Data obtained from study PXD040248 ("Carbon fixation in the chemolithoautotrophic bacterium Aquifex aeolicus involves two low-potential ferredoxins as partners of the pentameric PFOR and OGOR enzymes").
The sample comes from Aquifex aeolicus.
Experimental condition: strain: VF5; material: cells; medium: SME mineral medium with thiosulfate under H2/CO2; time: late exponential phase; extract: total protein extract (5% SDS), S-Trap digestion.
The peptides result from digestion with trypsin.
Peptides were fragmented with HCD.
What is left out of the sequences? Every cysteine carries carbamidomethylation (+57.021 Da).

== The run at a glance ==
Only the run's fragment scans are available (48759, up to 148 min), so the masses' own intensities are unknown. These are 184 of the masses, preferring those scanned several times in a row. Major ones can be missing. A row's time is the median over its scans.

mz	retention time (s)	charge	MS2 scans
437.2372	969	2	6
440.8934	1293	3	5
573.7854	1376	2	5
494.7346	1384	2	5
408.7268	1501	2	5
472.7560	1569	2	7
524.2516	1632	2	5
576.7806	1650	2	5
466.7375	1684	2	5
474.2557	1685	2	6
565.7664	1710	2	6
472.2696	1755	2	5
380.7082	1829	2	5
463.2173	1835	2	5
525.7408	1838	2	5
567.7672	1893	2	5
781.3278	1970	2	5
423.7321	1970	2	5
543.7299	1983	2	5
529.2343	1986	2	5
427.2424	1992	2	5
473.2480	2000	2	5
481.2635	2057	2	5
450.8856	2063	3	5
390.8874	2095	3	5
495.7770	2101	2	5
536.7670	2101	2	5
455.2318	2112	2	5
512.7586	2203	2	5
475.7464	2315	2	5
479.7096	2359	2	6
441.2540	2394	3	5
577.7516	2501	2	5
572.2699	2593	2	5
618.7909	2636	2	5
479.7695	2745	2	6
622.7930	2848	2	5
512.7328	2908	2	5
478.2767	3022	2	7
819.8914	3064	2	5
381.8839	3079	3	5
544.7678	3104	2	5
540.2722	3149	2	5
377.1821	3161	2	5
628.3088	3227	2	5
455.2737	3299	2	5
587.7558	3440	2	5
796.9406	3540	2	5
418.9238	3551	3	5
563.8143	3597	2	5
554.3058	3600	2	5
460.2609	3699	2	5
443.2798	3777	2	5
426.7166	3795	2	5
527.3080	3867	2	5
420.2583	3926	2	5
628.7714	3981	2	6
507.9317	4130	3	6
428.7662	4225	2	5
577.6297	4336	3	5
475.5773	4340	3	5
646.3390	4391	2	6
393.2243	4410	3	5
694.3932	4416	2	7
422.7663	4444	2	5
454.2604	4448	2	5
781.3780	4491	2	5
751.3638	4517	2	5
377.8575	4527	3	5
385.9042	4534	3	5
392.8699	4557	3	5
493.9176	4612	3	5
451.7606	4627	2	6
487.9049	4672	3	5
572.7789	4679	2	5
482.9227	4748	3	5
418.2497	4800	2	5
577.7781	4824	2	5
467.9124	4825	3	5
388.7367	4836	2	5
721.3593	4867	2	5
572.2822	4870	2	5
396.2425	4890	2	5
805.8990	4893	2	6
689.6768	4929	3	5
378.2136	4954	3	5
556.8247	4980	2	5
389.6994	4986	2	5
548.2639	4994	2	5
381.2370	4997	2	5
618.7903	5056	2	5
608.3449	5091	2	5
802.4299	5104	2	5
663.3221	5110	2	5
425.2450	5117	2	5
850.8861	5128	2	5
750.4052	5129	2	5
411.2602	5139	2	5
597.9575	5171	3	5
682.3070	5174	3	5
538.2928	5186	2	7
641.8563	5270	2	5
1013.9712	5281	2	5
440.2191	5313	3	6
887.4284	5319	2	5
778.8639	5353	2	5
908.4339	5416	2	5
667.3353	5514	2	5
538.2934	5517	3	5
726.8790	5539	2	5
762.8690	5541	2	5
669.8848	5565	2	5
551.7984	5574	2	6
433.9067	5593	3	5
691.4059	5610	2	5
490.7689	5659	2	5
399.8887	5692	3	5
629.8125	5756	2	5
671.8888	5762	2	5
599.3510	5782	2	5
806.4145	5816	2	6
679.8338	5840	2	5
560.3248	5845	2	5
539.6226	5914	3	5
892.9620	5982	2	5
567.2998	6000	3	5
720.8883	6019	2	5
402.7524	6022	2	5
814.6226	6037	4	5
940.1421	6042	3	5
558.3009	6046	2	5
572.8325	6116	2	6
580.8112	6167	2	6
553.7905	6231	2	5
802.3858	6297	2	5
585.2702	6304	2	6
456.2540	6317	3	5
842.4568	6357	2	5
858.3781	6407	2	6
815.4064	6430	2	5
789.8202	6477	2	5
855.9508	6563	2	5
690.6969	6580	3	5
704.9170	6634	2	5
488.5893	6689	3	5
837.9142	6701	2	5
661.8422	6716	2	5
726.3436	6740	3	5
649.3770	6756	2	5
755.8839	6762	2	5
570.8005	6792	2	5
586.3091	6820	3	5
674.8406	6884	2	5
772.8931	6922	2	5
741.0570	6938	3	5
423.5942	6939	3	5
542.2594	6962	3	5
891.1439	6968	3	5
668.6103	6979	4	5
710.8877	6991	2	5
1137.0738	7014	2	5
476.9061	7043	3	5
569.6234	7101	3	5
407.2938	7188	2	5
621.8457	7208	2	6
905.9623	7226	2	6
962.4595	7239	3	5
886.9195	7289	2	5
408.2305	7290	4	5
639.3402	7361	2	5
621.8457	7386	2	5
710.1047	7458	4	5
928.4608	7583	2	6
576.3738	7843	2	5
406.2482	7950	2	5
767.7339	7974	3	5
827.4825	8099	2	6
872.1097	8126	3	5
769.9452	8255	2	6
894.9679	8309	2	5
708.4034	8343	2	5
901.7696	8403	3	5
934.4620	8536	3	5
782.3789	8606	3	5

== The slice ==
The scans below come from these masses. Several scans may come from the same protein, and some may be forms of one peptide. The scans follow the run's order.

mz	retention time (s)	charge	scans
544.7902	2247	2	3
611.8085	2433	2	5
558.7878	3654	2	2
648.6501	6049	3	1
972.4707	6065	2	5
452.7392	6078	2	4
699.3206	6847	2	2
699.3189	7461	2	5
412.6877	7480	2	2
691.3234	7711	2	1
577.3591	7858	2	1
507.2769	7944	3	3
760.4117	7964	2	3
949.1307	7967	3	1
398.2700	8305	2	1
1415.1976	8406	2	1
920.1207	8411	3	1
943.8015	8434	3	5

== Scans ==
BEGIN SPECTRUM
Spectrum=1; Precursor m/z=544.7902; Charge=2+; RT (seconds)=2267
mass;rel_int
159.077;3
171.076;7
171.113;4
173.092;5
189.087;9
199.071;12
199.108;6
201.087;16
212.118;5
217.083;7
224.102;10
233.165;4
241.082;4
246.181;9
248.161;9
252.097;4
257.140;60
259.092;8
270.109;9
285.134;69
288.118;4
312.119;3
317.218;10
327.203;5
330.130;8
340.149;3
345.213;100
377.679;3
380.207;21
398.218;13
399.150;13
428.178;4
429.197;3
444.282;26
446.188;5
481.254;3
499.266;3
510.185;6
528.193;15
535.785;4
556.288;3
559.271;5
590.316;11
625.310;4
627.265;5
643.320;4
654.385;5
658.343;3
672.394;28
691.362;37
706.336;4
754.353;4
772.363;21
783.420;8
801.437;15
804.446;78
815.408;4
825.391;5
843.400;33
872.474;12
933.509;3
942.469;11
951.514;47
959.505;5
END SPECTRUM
Best match: HFITGSEAVK, 99%
Source protein: Ferredoxin oxidoreductase alpha subunit (forA1, O67254)
Peak labels:
804.45 → y8
285.13 → b2
257.14 → a2
951.51 → y9
691.36 → y7
843.40 → b8
380.21 → b3-H2O
772.36 → b7
201.09 → internal-EA
398.22 → b3
590.32 → y6
942.47 → b9
317.22 → y3
246.18 → y2
173.09 → internal-EA-CO
825.39 → b8-H2O
754.35 → b7-H2O
815.41 → a8
625.31 → b6-H2O
535.79 → p-H2O++
643.32 → b6
171.11 → internal-AV
377.68 → b7-H2O++
159.08 → internal-TG
556.29 → b5
499.27 → b4
481.25 → b4-H2O
933.51 → y9-H2O
Probably mixed in: ESAEEVVPTK/2 at m/z 544.78, with b2 217.08, y2 248.16, b3 288.12, y3 345.21, y4 444.28, y6 672.39, y7 801.44, y8 872.47, y9 959.51

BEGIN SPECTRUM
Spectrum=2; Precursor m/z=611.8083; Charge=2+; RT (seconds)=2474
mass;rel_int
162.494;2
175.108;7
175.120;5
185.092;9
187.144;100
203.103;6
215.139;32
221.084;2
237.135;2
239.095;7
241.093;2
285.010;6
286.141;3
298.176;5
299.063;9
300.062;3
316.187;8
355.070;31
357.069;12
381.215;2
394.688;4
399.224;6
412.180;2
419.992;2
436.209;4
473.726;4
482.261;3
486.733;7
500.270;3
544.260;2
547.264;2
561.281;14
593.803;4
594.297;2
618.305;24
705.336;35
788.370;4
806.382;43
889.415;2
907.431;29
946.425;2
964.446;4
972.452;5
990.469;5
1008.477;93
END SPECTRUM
Best match: TITTTSGPGTMR, 99%
Source protein: Ferredoxin oxidoreductase alpha subunit (forA1, O67254)
Peak labels:
187.14 → a2
1008.48 → y10
806.38 → y8
705.34 → y7
215.14 → b2
907.43 → y9
618.31 → y6
561.28 → y5
185.09 → internal-TT-H2O
316.19 → b3
175.11 → internal-TT-CO
203.10 → internal-TT
399.22 → b4-H2O
298.18 → b3-H2O
175.12 → y1
990.47 → y10-H2O
394.69 → y8-H2O++
788.37 → y8-H2O
500.27 → b5-H2O
889.42 → y9-H2O
544.26 → y5-NH3

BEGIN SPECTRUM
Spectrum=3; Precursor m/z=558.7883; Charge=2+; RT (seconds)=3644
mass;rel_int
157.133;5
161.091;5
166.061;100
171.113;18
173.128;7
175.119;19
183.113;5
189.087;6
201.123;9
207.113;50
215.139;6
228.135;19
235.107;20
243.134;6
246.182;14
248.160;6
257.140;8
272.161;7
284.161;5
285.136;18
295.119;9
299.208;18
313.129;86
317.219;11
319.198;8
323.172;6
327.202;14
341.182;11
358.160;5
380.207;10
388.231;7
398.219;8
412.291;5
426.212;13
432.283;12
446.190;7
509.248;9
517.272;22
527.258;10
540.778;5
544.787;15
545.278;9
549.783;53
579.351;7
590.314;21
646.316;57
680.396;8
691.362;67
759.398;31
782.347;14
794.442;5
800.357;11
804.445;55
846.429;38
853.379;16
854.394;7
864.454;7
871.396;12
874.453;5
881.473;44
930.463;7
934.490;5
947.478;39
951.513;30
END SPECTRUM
Compared with scan 1, the neutral mass is about 28.00 Da heavier. The peaks in common include that scan's y2, y3, y6, y7, y8 and y9. Moved by the same mass: that scan's b2 to 313.13, b3 to 426.21, b4 to 527.26, b7 to 800.36, b8 to 871.40.
Best match: (fo)-HFITGSEAVK, 85%
Source protein: Ferredoxin oxidoreductase alpha subunit (forA1, O67254)
Peak labels:
166.06 → b1
313.13 → b2
691.36 → y7
804.45 → y8
549.78 → p-H2O++
951.51 → y9
590.31 → y6
285.14 → a2
299.21 → y3-H2O
171.11 → internal-AV
853.38 → b8-H2O
246.18 → y2
782.35 → b7-H2O
426.21 → b3
871.40 → b8
317.22 → y3
800.36 → b7
527.26 → b4
295.12 → b2-H2O
509.25 → b4-H2O
398.22 → a3
272.16 → internal-ITG
215.14 → internal-IT
934.49 → y9-NH3

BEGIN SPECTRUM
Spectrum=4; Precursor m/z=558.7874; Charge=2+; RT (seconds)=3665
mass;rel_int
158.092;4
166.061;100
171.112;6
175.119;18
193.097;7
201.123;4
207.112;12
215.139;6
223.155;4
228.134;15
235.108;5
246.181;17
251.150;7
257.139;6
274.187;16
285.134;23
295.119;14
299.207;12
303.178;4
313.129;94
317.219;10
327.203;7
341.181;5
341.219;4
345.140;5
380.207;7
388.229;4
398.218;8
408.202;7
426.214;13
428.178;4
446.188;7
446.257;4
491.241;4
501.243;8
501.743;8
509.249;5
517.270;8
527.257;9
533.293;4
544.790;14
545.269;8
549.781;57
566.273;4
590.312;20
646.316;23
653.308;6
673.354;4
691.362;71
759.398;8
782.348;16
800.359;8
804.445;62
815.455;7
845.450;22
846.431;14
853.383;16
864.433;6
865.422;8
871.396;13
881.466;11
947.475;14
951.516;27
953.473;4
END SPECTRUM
Same precursor as scan 3 and at about the same time. The peaks in common include that scan's b7, b8, y2, y3, y6, y7, y8 and y9.
Best match: (fo)-HFITGSEAVK, 90%
Source protein: Ferredoxin oxidoreductase alpha subunit (forA1, O67254)
Peak labels:
166.06 → b1
313.13 → b2
691.36 → y7
804.45 → y8
549.78 → p-H2O++
951.52 → y9
285.13 → a2
590.31 → y6
246.18 → y2
853.38 → b8-H2O
782.35 → b7-H2O
295.12 → b2-H2O
871.40 → b8
426.21 → b3
299.21 → y3-H2O
317.22 → y3
527.26 → b4
800.36 → b7
398.22 → a3
408.20 → b3-H2O
653.31 → b6-H2O
171.11 → internal-AV
215.14 → internal-IT
345.14 → internal-GSEA
509.25 → b4-H2O
533.29 → y5
566.27 → b5-H2O
446.26 → y4
673.35 → y7-H2O

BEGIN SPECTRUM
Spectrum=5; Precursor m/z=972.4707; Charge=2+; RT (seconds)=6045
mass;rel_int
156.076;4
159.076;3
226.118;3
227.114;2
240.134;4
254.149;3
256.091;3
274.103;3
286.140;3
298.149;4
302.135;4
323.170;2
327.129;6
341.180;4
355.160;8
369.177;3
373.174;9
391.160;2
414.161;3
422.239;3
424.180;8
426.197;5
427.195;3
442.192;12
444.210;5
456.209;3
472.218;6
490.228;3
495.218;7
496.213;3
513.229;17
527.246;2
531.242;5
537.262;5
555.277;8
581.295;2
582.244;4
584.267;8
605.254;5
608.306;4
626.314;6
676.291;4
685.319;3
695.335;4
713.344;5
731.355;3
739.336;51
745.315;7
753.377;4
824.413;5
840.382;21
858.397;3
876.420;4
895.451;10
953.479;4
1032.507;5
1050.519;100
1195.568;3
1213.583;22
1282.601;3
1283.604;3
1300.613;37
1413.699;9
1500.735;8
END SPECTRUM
Best match: ASVDASISYPITPQSEAAH, 99%
Source protein: Ferredoxin oxidoreductase alpha subunit (forA1, O67254)
Peak labels:
1050.52 → y10
739.34 → y7
1300.61 → y12
1213.58 → y11
840.38 → y8
513.23 → b6-H2O
442.19 → internal-PQSE
373.17 → b4
1413.70 → y13
584.27 → internal-PQSEAA
355.16 → b4-H2O
1500.74 → y14
626.31 → b7-H2O
1032.51 → y10-H2O
426.20 → b5-H2O
713.34 → b8-H2O
531.24 → b6
444.21 → b5
302.14 → internal-SVD
156.08 → y1
298.15 → y3
240.13 → b3-H2O
256.09 → internal-DAS-H2O
731.36 → b8
159.08 → b2
427.20 → y4
226.12 → internal-PQ
1283.60 → y12-H2O 13C
286.14 → internal-VDA
496.21 → y5-H2O
1195.57 → y11-H2O
1282.60 → y12-H2O
274.10 → internal-DAS
227.11 → y2

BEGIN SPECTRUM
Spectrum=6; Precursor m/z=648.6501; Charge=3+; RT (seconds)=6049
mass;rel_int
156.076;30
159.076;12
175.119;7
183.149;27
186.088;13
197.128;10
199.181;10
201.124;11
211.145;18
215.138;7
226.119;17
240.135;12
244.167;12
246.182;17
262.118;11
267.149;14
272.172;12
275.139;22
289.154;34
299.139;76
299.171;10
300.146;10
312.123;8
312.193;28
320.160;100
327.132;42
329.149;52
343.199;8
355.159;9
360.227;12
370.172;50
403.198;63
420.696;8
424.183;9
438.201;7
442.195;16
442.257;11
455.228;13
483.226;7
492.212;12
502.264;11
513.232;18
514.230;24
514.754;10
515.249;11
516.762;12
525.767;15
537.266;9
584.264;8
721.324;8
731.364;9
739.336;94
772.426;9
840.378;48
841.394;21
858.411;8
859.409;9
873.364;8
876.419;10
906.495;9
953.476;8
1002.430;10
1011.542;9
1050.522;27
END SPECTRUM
The same neutral mass as scan 5, at another charge and at about the same time. The peaks in common include scan 5's b2, b8, y1, y7, y8 and y10.
Best match: ASVDASISYPITPQSEAAH, 90%
Source protein: Ferredoxin oxidoreductase alpha subunit (forA1, O67254)
Peak labels:
739.34 → y7
370.17 → y7++
840.38 → y8
156.08 → y1
312.19 → internal-PIT
1050.52 → y10
514.23 → y5
513.23 → b6-H2O
442.20 → internal-PQSE
525.77 → y10++
159.08 → b2
516.76 → y10-H2O++
240.14 → b3-H2O
876.42 → b9-H2O
731.36 → b8
355.16 → b4-H2O
953.48 → y9
584.26 → internal-PQSEAA
420.70 → y8++
721.32 → y7-H2O

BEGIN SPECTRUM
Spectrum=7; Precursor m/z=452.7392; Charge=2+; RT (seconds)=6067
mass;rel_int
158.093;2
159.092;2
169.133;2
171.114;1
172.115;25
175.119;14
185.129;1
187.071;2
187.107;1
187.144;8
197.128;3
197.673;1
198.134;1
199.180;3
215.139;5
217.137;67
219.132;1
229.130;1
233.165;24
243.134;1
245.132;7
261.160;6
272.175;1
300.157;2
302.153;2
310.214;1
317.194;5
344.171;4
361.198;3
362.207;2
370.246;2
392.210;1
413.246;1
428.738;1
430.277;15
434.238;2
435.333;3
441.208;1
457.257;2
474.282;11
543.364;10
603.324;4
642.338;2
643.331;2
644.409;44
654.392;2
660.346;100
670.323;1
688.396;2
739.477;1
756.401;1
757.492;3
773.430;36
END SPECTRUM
Best match: MLGELWR, 99%
Source protein: Ferredoxin oxidoreductase alpha subunit (forA1, O67254)
Peak labels:
660.35 → y5
217.14 → a2
773.43 → y6
175.12 → y1
474.28 → y3
245.13 → b2
215.14 → internal-EL-CO
344.17 → y2-NH3
603.32 → y4
361.20 → y2
159.09 → imm W
300.16 → internal-LGE
302.15 → b3
457.26 → y3-NH3
158.09 → y1-NH3
187.07 → internal-GE
642.34 → y5-H2O
756.40 → y6-NH3
171.11 → internal-LG
243.13 → internal-EL

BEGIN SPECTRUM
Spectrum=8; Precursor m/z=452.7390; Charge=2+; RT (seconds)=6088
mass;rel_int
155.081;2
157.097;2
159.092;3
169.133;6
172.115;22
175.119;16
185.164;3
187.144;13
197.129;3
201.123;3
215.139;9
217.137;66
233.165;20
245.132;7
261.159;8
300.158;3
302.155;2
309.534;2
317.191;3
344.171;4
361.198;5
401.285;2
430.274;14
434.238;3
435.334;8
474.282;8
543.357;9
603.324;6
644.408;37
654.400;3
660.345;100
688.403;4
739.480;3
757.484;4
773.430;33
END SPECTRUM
Same precursor as scan 7 and at about the same time. The peaks in common include scan 7's b2, b3, y1, y2, y3, y4, y5 and y6.
Best match: MLGELWR, 99%
Source protein: Ferredoxin oxidoreductase alpha subunit (forA1, O67254)
Peak labels:
660.35 → y5
217.14 → a2
773.43 → y6
175.12 → y1
474.28 → y3
245.13 → b2
603.32 → y4
361.20 → y2
344.17 → y2-NH3
159.09 → imm W
302.16 → b3

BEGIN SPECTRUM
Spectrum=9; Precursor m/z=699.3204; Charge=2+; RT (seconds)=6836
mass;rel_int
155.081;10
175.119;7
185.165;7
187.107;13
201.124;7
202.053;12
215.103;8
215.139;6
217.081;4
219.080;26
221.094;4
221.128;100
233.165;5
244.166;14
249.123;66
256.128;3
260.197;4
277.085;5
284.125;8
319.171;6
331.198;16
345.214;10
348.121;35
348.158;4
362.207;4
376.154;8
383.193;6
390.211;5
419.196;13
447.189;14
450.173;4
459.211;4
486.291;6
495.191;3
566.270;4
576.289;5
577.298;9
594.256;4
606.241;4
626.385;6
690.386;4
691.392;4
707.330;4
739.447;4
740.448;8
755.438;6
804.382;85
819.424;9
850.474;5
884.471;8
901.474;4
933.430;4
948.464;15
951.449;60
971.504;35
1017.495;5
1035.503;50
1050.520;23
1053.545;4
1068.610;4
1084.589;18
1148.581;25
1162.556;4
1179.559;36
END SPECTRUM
Best match: AM(ox)EVFPMWAGSR, 99%
Source protein: Ferredoxin oxidoreductase alpha subunit (forA1, O67254)
Peak labels:
804.38 → y7
951.45 → y8
1179.56 → y10
348.12 → b3
219.08 → b2
1050.52 → y9
447.19 → b4
419.20 → a4
155.08 → b2-CH4SO
376.15 → internal-M(ox)EV
284.13 → b3-CH4SO
175.12 → y1
383.19 → b4-CH4SO
319.17 → y3
390.21 → y4
576.29 → y5
707.33 → y6
933.43 → y8-H2O
594.26 → b5
Probably mixed in: TFISEELM(ox)VSPK/2 at m/z 698.85, with y2 244.17, b2 249.12, y3 331.20, b3 362.21, y5 577.30, y6 690.39, y7 819.42, y8 948.46, y9 1035.50, y10 1148.58

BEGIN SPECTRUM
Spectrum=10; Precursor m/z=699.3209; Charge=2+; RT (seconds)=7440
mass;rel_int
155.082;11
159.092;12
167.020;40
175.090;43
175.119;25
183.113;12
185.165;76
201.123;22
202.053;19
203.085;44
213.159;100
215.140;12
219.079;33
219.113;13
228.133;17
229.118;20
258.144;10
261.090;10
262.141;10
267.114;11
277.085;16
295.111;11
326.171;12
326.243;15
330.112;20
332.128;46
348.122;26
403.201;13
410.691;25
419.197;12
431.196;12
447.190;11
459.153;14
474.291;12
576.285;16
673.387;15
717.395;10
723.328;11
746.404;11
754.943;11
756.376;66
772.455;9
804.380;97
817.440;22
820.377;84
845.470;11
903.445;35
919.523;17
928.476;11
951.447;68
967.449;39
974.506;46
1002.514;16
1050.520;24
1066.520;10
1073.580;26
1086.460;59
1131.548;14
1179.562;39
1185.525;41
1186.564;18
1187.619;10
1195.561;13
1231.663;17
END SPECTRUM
Best match: AMEVFPM(ox)WAGSR, 70% / AM(ox)EVFPMWAGSR, 30%
The fragments leave the site open.
Source protein: Ferredoxin oxidoreductase alpha subunit (forA1, O67254)
Peak labels (first sequence):
820.38 → y7
756.38 → y7-CH4SO
332.13 → b3
203.09 → b2
175.09 → a2
967.45 → y8
903.45 → y8-CH4SO
410.69 → y7++
175.12 → y1
576.29 → y5
1002.51 → y9-CH4SO
403.20 → a4
1195.56 → y10
159.09 → imm W
431.20 → b4
723.33 → y6
1066.52 → y9

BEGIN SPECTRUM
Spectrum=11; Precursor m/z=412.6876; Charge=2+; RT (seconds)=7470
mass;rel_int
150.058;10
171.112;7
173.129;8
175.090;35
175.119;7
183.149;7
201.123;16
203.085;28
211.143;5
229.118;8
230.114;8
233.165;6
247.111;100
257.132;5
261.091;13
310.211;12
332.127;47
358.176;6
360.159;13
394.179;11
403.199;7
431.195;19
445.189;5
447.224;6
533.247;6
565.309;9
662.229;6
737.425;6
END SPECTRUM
Best match: AMEVFPM, 95%
Source protein: Ferredoxin oxidoreductase alpha subunit (forA1, O67254)
Peak labels:
247.11 → y2
332.13 → b3
175.09 → a2
203.09 → b2
431.20 → b4
201.12 → internal-EV-CO
261.09 → internal-ME
360.16 → internal-MEV
394.18 → y3
150.06 → y1
229.12 → internal-EV
403.20 → a4

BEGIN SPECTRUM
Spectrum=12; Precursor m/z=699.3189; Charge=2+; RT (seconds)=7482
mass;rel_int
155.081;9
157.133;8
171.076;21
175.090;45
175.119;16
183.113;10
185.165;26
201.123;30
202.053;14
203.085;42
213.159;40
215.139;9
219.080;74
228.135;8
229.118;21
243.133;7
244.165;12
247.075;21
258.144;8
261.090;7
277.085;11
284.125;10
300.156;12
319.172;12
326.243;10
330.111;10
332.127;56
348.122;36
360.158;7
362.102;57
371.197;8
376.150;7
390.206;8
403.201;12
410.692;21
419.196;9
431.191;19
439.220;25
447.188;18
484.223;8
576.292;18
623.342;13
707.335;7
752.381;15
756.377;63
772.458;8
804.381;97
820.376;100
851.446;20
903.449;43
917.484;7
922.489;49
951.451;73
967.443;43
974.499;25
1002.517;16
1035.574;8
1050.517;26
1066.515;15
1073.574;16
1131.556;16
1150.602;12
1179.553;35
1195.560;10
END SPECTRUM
The same precursor as scan 9, but 11 min later. Recurring here: scan 9's y3, y4, y5, y6, y7, y8, y9 and y10.
Best match: AM(ox)EVFPMWAGSR, 85% / AMEVFPM(ox)WAGSR, 10%
The fragments leave the site open.
Source protein: Ferredoxin oxidoreductase alpha subunit (forA1, O67254)
Peak labels (first sequence):
804.38 → y7
219.08 → b2
951.45 → y8
348.12 → b3
1179.55 → y10
1050.52 → y9
447.19 → b4
576.29 → y5
175.12 → y1
319.17 → y3
330.11 → b3-H2O
284.13 → b3-CH4SO
419.20 → a4
155.08 → b2-CH4SO
390.21 → y4
376.15 → internal-M(ox)EV
707.34 → y6

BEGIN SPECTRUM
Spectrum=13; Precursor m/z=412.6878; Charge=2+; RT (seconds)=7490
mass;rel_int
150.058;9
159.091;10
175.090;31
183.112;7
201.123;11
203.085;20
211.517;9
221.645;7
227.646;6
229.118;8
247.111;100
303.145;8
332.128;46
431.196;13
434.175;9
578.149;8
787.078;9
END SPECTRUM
The same precursor as scan 11 and at about the same time. The peaks in common include that scan's b2, b3, b4, y1 and y2.
Best match: AMEVFPM, 98%
Source protein: Ferredoxin oxidoreductase alpha subunit (forA1, O67254)
Peak labels:
247.11 → y2
332.13 → b3
175.09 → a2
203.09 → b2
431.20 → b4
201.12 → internal-EV-CO
150.06 → y1
229.12 → internal-EV

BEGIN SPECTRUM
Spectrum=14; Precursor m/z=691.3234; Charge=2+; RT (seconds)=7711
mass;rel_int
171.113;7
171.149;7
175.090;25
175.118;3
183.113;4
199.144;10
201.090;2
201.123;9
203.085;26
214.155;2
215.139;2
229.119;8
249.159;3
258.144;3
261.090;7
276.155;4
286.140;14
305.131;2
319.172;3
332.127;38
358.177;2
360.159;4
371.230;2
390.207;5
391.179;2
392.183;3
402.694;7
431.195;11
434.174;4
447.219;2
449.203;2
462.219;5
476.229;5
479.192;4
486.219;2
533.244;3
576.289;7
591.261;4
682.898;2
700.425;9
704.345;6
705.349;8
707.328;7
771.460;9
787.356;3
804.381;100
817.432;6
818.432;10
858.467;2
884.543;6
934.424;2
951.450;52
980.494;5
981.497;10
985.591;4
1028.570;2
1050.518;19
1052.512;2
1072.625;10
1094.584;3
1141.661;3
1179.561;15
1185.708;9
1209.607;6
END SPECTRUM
Against scan 12, the neutral mass is about 15.99 Da lighter. Shared peaks include scan 12's y3, y4, y5, y6, y7, y8, y9 and y10. Moved by the same mass: scan 12's b2 to 203.09, b3 to 332.13, b4 to 431.20.
Best match: AMEVFPMWAGSR, 99%
Source protein: Ferredoxin oxidoreductase alpha subunit (forA1, O67254)
Peak labels:
804.38 → y7
951.45 → y8
332.13 → b3
203.09 → b2
175.09 → a2
1050.52 → y9
1179.56 → y10
431.20 → b4
201.12 → internal-EV-CO
229.12 → internal-EV
402.69 → y7++
576.29 → y5
261.09 → internal-ME
707.33 → y6
476.23 → y8++
390.21 → y4
360.16 → internal-MEV
175.12 → y1
319.17 → y3
787.36 → y7-NH3
934.42 → y8-NH3
486.22 → internal-PMWA

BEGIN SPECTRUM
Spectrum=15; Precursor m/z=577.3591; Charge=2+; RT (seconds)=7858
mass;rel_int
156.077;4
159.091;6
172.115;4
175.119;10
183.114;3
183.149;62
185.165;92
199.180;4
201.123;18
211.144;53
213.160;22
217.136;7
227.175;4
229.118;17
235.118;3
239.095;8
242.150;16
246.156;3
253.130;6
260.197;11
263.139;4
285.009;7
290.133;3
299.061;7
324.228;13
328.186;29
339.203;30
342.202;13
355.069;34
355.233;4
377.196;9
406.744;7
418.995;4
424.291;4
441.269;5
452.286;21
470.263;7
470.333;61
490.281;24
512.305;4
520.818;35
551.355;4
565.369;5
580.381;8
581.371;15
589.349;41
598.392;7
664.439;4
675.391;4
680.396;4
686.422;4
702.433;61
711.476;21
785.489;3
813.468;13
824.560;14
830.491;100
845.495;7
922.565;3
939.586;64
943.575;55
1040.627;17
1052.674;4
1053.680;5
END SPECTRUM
Best match: LPIQLVLMAR, 99%
Source protein: Ferredoxin oxidoreductase alpha subunit (forA1, O67254)
Peak labels:
830.49 → y7
183.15 → a2
702.43 → y6
943.58 → y8
211.14 → b2
589.35 → y5
520.82 → y9++
339.20 → internal-PIQ
490.28 → y4
452.29 → b4
1040.63 → y9
242.15 → internal-IQ
324.23 → b3
813.47 → y7-NH3
175.12 → y1
377.20 → y3
565.37 → b5
512.31 → y9-NH3++
664.44 → b6
424.29 → a4
551.36 → internal-PIQLV
355.23 → internal-IQL
246.16 → y2
Probably mixed in: VIDLLQPIIK/2 at m/z 576.37, with b2 213.16, y2 260.20, b3 328.19, b4 441.27, y4 470.33, y5 598.39, y6 711.48, y7 824.56, y8 939.59, y9 1052.67

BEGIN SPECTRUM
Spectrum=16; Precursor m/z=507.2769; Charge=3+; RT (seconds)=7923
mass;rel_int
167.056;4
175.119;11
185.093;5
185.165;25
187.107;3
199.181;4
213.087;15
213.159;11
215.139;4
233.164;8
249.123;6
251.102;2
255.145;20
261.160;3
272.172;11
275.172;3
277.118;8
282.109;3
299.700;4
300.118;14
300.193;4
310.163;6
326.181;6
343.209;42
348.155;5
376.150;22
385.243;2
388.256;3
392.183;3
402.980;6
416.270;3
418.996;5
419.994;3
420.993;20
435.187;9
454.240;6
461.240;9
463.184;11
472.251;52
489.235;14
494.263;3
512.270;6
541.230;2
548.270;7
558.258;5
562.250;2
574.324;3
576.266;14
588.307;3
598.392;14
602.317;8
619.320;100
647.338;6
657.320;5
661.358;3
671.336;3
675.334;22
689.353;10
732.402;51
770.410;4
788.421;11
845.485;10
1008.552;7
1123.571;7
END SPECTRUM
Best match: IVSPDYLLFEAPR, 99%
Source protein: Ferredoxin oxidoreductase alpha subunit (forA1, O67254)
Peak labels:
619.32 → y5
472.25 → y4
732.40 → y6
343.21 → y3
185.17 → a2
675.33 → b6
376.15 → internal-PDY
255.15 → y2-NH3
213.09 → internal-PD
300.12 → internal-SPD
489.24 → internal-PDYL
213.16 → b2
175.12 → y1
272.17 → y2
463.18 → internal-SPDY
788.42 → b7
845.49 → y7
461.24 → internal-LFEA
233.16 → internal-LF-CO
602.32 → internal-PDYLL
277.12 → internal-FE
1008.55 → y8
1123.57 → y9
647.34 → a6
512.27 → b5
454.24 → y4-H2O
310.16 → y5++
249.12 → internal-FE-CO
326.18 → y3-NH3
657.32 → b6-H2O
185.09 → internal-SP
348.16 → internal-FEA
770.41 → b7-H2O
300.19 → b3
261.16 → internal-LF
494.26 → b5-H2O
282.11 → internal-SPD-H2O
187.11 → internal-VS
392.18 → internal-DYL

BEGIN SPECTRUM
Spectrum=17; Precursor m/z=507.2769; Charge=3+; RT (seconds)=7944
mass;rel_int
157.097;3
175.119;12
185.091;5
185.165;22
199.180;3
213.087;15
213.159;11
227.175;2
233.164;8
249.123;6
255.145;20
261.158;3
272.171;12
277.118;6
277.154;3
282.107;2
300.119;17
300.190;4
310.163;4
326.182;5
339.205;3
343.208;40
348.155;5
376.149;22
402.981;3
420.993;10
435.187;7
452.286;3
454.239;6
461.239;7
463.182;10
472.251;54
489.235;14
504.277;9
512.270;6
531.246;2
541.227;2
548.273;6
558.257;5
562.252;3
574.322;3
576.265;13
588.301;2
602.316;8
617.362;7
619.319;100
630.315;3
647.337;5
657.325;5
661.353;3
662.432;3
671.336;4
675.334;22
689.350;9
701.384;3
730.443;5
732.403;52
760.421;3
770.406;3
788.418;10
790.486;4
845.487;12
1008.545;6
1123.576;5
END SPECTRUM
The same precursor as scan 16 and at about the same time. Recurring here: scan 16's y3, y4, y5, y5++, y6, y7, y8 and y9.
Best match: IVSPDYLLFEAPR, 99%
Source protein: Ferredoxin oxidoreductase alpha subunit (forA1, O67254)
Peak labels:
619.32 → y5
472.25 → y4
732.40 → y6
343.21 → y3
185.17 → a2
675.33 → b6
376.15 → internal-PDY
255.15 → y2-NH3
300.12 → internal-SPD
213.09 → internal-PD
489.24 → internal-PDYL
845.49 → y7
272.17 → y2
175.12 → y1
213.16 → b2
788.42 → b7
463.18 → internal-SPDY
602.32 → internal-PDYLL
233.16 → internal-LF-CO
461.24 → internal-LFEA
249.12 → internal-FE-CO
454.24 → y4-H2O
277.12 → internal-FE
1008.55 → y8
512.27 → b5
657.33 → b6-H2O
647.34 → a6
1123.58 → y9
326.18 → y3-NH3
348.16 → internal-FEA
185.09 → internal-SP
310.16 → y5++
300.19 → b3
770.41 → b7-H2O
157.10 → internal-SP-CO
261.16 → internal-LF
277.15 → internal-YL
199.18 → internal-LL-CO
760.42 → a7
282.11 → internal-SPD-H2O
227.18 → internal-LL

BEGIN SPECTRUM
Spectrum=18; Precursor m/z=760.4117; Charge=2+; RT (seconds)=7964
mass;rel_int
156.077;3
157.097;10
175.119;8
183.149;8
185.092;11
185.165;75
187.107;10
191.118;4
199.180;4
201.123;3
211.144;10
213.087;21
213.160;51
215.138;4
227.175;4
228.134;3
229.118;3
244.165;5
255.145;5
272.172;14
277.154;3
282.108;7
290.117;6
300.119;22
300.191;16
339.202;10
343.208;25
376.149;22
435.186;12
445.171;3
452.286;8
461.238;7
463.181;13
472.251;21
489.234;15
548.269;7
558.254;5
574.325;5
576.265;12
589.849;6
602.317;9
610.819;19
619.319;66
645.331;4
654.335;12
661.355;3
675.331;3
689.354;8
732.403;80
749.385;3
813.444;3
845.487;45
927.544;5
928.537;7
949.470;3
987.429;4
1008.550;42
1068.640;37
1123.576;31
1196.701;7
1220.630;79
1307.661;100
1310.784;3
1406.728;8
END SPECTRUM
Same neutral mass as scan 16, at another charge. Shared peaks include scan 16's y2, y3, y4, y5, y6, y7, y8 and y9.
Best match: IVSPDYLLFEAPR, 99%
Source protein: Ferredoxin oxidoreductase alpha subunit (forA1, O67254)
Peak labels:
1307.66 → y11
732.40 → y6
1220.63 → y10
185.17 → a2
619.32 → y5
213.16 → b2
845.49 → y7
1008.55 → y8
1123.58 → y9
343.21 → y3
376.15 → internal-PDY
300.12 → internal-SPD
472.25 → y4
213.09 → internal-PD
610.82 → y10++
300.19 → b3
489.23 → internal-PDYL
272.17 → y2
463.18 → internal-SPDY
654.34 → y11++
185.09 → internal-SP
157.10 → internal-SP-CO
187.11 → internal-VS
602.32 → internal-PDYLL
175.12 → y1
1406.73 → y12
282.11 → internal-SPD-H2O
461.24 → internal-LFEA
255.15 → y2-NH3
199.18 → internal-LL-CO
645.33 → y11-H2O++
227.18 → internal-LL
749.39 → internal-PDYLLF
675.33 → b6
277.15 → internal-YL

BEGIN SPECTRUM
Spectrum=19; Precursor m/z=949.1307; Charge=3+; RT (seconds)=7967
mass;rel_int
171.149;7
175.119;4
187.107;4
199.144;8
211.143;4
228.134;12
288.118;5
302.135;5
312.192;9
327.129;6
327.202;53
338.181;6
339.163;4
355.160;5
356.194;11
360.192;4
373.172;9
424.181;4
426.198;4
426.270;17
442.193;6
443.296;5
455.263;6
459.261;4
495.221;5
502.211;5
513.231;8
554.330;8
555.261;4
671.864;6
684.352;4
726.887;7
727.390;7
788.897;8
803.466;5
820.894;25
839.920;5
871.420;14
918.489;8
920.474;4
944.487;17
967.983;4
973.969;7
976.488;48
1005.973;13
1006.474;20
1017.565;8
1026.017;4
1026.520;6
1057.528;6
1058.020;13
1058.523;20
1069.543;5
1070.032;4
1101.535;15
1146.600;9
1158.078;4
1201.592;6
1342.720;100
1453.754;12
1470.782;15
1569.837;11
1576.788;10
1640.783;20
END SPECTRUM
Against scan 6, the neutral mass is about 901.44 Da heavier. Moved by the same mass, divided by the ion's charge: that scan's y1 to 1057.53 (y8 here), y7 to 1640.78 (y14 here), y7++ to 820.89 (y14++ here), y8++ to 871.42 (y15++ here), y10++ to 976.49 (y17++ here).
Best match: ASVDASISYPITPQSEAAHM(ox)LGELWR, 90%
Source protein: Ferredoxin oxidoreductase alpha subunit (forA1, O67254)
Peak labels:
976.49 → y17++
820.89 → y14++
1058.52 → y18++ 13C
1640.78 → y14
944.49 → y17-CH4SO++
1101.54 → y19++
871.42 → y15++
1058.02 → y18++
1576.79 → y14-CH4SO
373.17 → b4
312.19 → internal-PIT
788.90 → y14-CH4SO++
513.23 → b6-H2O
1026.52 → y18-CH4SO++ 13C
1201.59 → y21++
442.19 → internal-PQSE
1057.53 → y8
302.14 → internal-SVD
355.16 → b4-H2O
288.12 → internal-SEA
1069.54 → y19-CH4SO++
967.98 → y17-NH3++
175.12 → y1
920.47 → y7
426.20 → b5-H2O
1026.02 → y18-CH4SO++
1158.08 → y20++
Probably mixed in: VVQVQPVEVDVESLVTR/2 at m/z 948.52, with b2 199.14, b3 327.20, b4 426.27, b5 554.33, y7 803.47, y8 918.49, y10 1146.60, y12 1342.72, y13 1470.78

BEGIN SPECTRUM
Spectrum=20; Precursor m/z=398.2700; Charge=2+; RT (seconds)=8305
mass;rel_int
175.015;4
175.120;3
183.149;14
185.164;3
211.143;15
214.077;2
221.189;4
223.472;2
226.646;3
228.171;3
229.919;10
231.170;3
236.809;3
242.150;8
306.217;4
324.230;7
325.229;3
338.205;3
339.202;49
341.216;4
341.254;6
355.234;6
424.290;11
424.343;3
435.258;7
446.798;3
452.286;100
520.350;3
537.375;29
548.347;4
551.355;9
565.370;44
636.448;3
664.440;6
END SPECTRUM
Compared with scan 15, this peptide measures about 358.18 Da lighter. The peaks in common include that scan's b2, b3, b4, b5 and b6. Shifted by that mass: that scan's y5 to 231.17 (y2 here).
Best match: LPIQLVL, 95%
Source protein: Ferredoxin oxidoreductase alpha subunit (forA1, O67254)
Peak labels:
452.29 → b4
339.20 → internal-PIQ
565.37 → b5
537.38 → a5
211.14 → b2
183.15 → a2
424.29 → a4
551.36 → internal-PIQLV
242.15 → internal-IQ
435.26 → b4-NH3
324.23 → b3
355.23 → internal-IQL
664.44 → b6
341.22 → internal-QLV
306.22 → b3-H2O
548.35 → b5-NH3
636.45 → a6
231.17 → y2

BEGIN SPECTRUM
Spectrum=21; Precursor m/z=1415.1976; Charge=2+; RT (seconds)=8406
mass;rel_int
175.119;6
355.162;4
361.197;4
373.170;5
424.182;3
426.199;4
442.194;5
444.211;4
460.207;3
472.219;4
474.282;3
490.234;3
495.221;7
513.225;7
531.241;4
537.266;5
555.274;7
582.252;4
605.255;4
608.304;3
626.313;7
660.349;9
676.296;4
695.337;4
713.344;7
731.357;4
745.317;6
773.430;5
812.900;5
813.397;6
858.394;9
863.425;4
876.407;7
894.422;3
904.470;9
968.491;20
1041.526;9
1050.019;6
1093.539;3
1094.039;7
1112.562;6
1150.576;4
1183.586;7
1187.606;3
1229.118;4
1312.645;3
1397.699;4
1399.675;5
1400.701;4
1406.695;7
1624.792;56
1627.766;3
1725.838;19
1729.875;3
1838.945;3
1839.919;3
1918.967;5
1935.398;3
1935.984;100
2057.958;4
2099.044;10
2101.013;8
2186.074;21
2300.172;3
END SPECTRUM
Compared with scan 19, the neutral mass is about 15.99 Da lighter. The peaks in common include scan 19's b4 and y1. Moved by the same mass, divided by the ion's charge: that scan's y7 to 904.47, y8 to 1041.53, y14 to 1624.79, y14++ to 812.90, y15++ to 863.43.
Best match: ASVDASISYPITPQSEAAHMLGELWR, 99%
Source protein: Ferredoxin oxidoreductase alpha subunit (forA1, O67254)
Peak labels:
1935.98 → y17
1624.79 → y14
2186.07 → y19
968.49 → y17++
1725.84 → y15
2099.04 → y18
660.35 → y5
1041.53 → y8
904.47 → y7
513.23 → b6-H2O
713.34 → b8-H2O
1094.04 → y19++ 13C
626.31 → b7-H2O
876.41 → b9-H2O
1406.70 → p-NH3++
1050.02 → y18++
813.40 → y14++ 13C
1112.56 → y9
175.12 → y1
773.43 → y6
1399.68 → y12
442.19 → internal-PQSE
812.90 → y14++
373.17 → b4
1918.97 → y17-NH3
531.24 → b6
361.20 → y2
863.43 → y15++
444.21 → b5
1229.12 → y22++
731.36 → b8
426.20 → b5-H2O
355.16 → b4-H2O
894.42 → b9
1312.65 → y11
474.28 → y3
1187.61 → b12-H2O
1093.54 → y19++
1838.95 → y16

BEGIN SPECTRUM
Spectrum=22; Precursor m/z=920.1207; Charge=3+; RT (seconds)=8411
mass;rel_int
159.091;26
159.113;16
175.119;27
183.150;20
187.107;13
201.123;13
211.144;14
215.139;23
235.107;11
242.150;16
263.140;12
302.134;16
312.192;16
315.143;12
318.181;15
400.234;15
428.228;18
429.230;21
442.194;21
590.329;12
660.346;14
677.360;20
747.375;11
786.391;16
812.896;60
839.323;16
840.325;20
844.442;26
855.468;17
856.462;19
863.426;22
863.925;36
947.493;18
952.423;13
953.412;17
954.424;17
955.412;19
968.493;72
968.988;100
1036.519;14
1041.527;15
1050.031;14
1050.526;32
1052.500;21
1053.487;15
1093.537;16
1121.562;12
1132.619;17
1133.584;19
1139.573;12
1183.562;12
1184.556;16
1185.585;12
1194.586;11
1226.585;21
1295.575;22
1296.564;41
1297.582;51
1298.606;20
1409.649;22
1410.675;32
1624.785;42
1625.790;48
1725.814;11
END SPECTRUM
Against scan 21, the neutral mass is about 71.04 Da lighter. The peaks in common include scan 21's y5, y8, y14, y14++, y15++, y17++, y18++ and y19++. Shifted by that mass: scan 21's b4 to 302.13 (b3 here).
Best match: SVDASISYPITPQSEAAHMLGELWR, 90%
Source protein: Ferredoxin oxidoreductase alpha subunit (forA1, O67254)
Peak labels:
968.99 → y17++ 13C
968.49 → y17++
812.90 → y14++
1625.79 → y14 13C
1624.79 → y14
863.93 → y15++ 13C
1050.53 → y18++ 13C
175.12 → y1
159.09 → imm W
863.43 → y15++
442.19 → b5-H2O
302.13 → b3
312.19 → internal-PIT
1093.54 → y19++
159.11 → a2
1041.53 → y8
660.35 → y5
1050.03 → y18++
187.11 → b2

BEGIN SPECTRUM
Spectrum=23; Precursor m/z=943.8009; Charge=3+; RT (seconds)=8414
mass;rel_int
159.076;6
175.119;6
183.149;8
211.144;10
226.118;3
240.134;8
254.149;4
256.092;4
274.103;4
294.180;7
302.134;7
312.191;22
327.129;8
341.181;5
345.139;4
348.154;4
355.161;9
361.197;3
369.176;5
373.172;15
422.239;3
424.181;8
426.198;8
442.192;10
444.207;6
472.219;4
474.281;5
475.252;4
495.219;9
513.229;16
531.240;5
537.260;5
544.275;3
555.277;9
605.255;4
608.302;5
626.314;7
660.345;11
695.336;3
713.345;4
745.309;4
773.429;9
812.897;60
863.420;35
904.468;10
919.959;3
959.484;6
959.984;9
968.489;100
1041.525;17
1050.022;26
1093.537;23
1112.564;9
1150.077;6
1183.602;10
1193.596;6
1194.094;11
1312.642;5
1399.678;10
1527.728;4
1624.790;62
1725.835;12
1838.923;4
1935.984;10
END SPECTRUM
The same neutral mass as scan 21, at another charge and at about the same time. The peaks in common include that scan's y14++, y15, y15++, y16, y17, y17++, y18++ and y19++.
Best match: ASVDASISYPITPQSEAAHMLGELWR, 99%
Source protein: Ferredoxin oxidoreductase alpha subunit (forA1, O67254)
Peak labels:
968.49 → y17++
1624.79 → y14
812.90 → y14++
863.42 → y15++
1050.02 → y18++
1093.54 → y19++
312.19 → internal-PIT
1041.53 → y8
513.23 → b6-H2O
373.17 → b4
1725.84 → y15
1194.09 → y21++ 13C
660.35 → y5
211.14 → internal-PI
1183.60 → y10
904.47 → y7
1399.68 → y12
442.19 → internal-PQSE
1935.98 → y17
773.43 → y6
1112.56 → y9
959.98 → y17-NH3++
355.16 → b4-H2O
183.15 → internal-PI-CO
327.13 → internal-QSE-H2O
240.13 → b3-H2O
426.20 → b5-H2O
626.31 → b7-H2O
302.13 → internal-SVD
294.18 → internal-PIT-H2O
1150.08 → y20++
1193.60 → y21++
959.48 → y17-H2O++
444.21 → b5
159.08 → b2
175.12 → y1
531.24 → b6
474.28 → y3
1312.64 → y11
256.09 → internal-DAS-H2O
348.15 → internal-SYP
1527.73 → y13
274.10 → internal-DAS
713.35 → b8-H2O
1838.92 → y16
345.14 → internal-QSE
475.25 → internal-YPIT
361.20 → y2
226.12 → internal-PQ
919.96 → y16++

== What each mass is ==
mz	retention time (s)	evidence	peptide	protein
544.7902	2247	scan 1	HFITGSEAVK	forA1
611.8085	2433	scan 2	TITTTSGPGTMR	forA1
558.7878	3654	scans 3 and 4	(fo)-HFITGSEAVK	forA1
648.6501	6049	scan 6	ASVDASISYPITPQSEAAH	forA1
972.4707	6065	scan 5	ASVDASISYPITPQSEAAH	forA1
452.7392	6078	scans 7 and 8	MLGELWR	forA1
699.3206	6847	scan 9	AM(ox)EVFPMWAGSR	forA1
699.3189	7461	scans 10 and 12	AM(ox)EVFPMWAGSR (site uncertain)	forA1
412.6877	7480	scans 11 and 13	AMEVFPM	forA1
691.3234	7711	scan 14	AMEVFPMWAGSR	forA1
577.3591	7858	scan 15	LPIQLVLMAR	forA1
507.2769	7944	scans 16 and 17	IVSPDYLLFEAPR	forA1
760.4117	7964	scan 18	IVSPDYLLFEAPR	forA1
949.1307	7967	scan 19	ASVDASISYPITPQSEAAHM(ox)LGELWR	forA1
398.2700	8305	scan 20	LPIQLVL	forA1
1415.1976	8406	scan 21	ASVDASISYPITPQSEAAHMLGELWR	forA1
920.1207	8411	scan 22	SVDASISYPITPQSEAAHMLGELWR	forA1
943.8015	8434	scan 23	ASVDASISYPITPQSEAAHMLGELWR	forA1

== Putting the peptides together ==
- Scans 1, 2, 3, 4, 5, 6, 7, 8, 9, 10, 11, 12, 13, 14, 15, 16, 17, 18, 19, 20, 21, 22 and 23: 11 peptides of Ferredoxin oxidoreductase alpha subunit (forA1, O67254). These scans cover residues 19-31, 34-43, 49-74 and 104-137 of its 404 residues.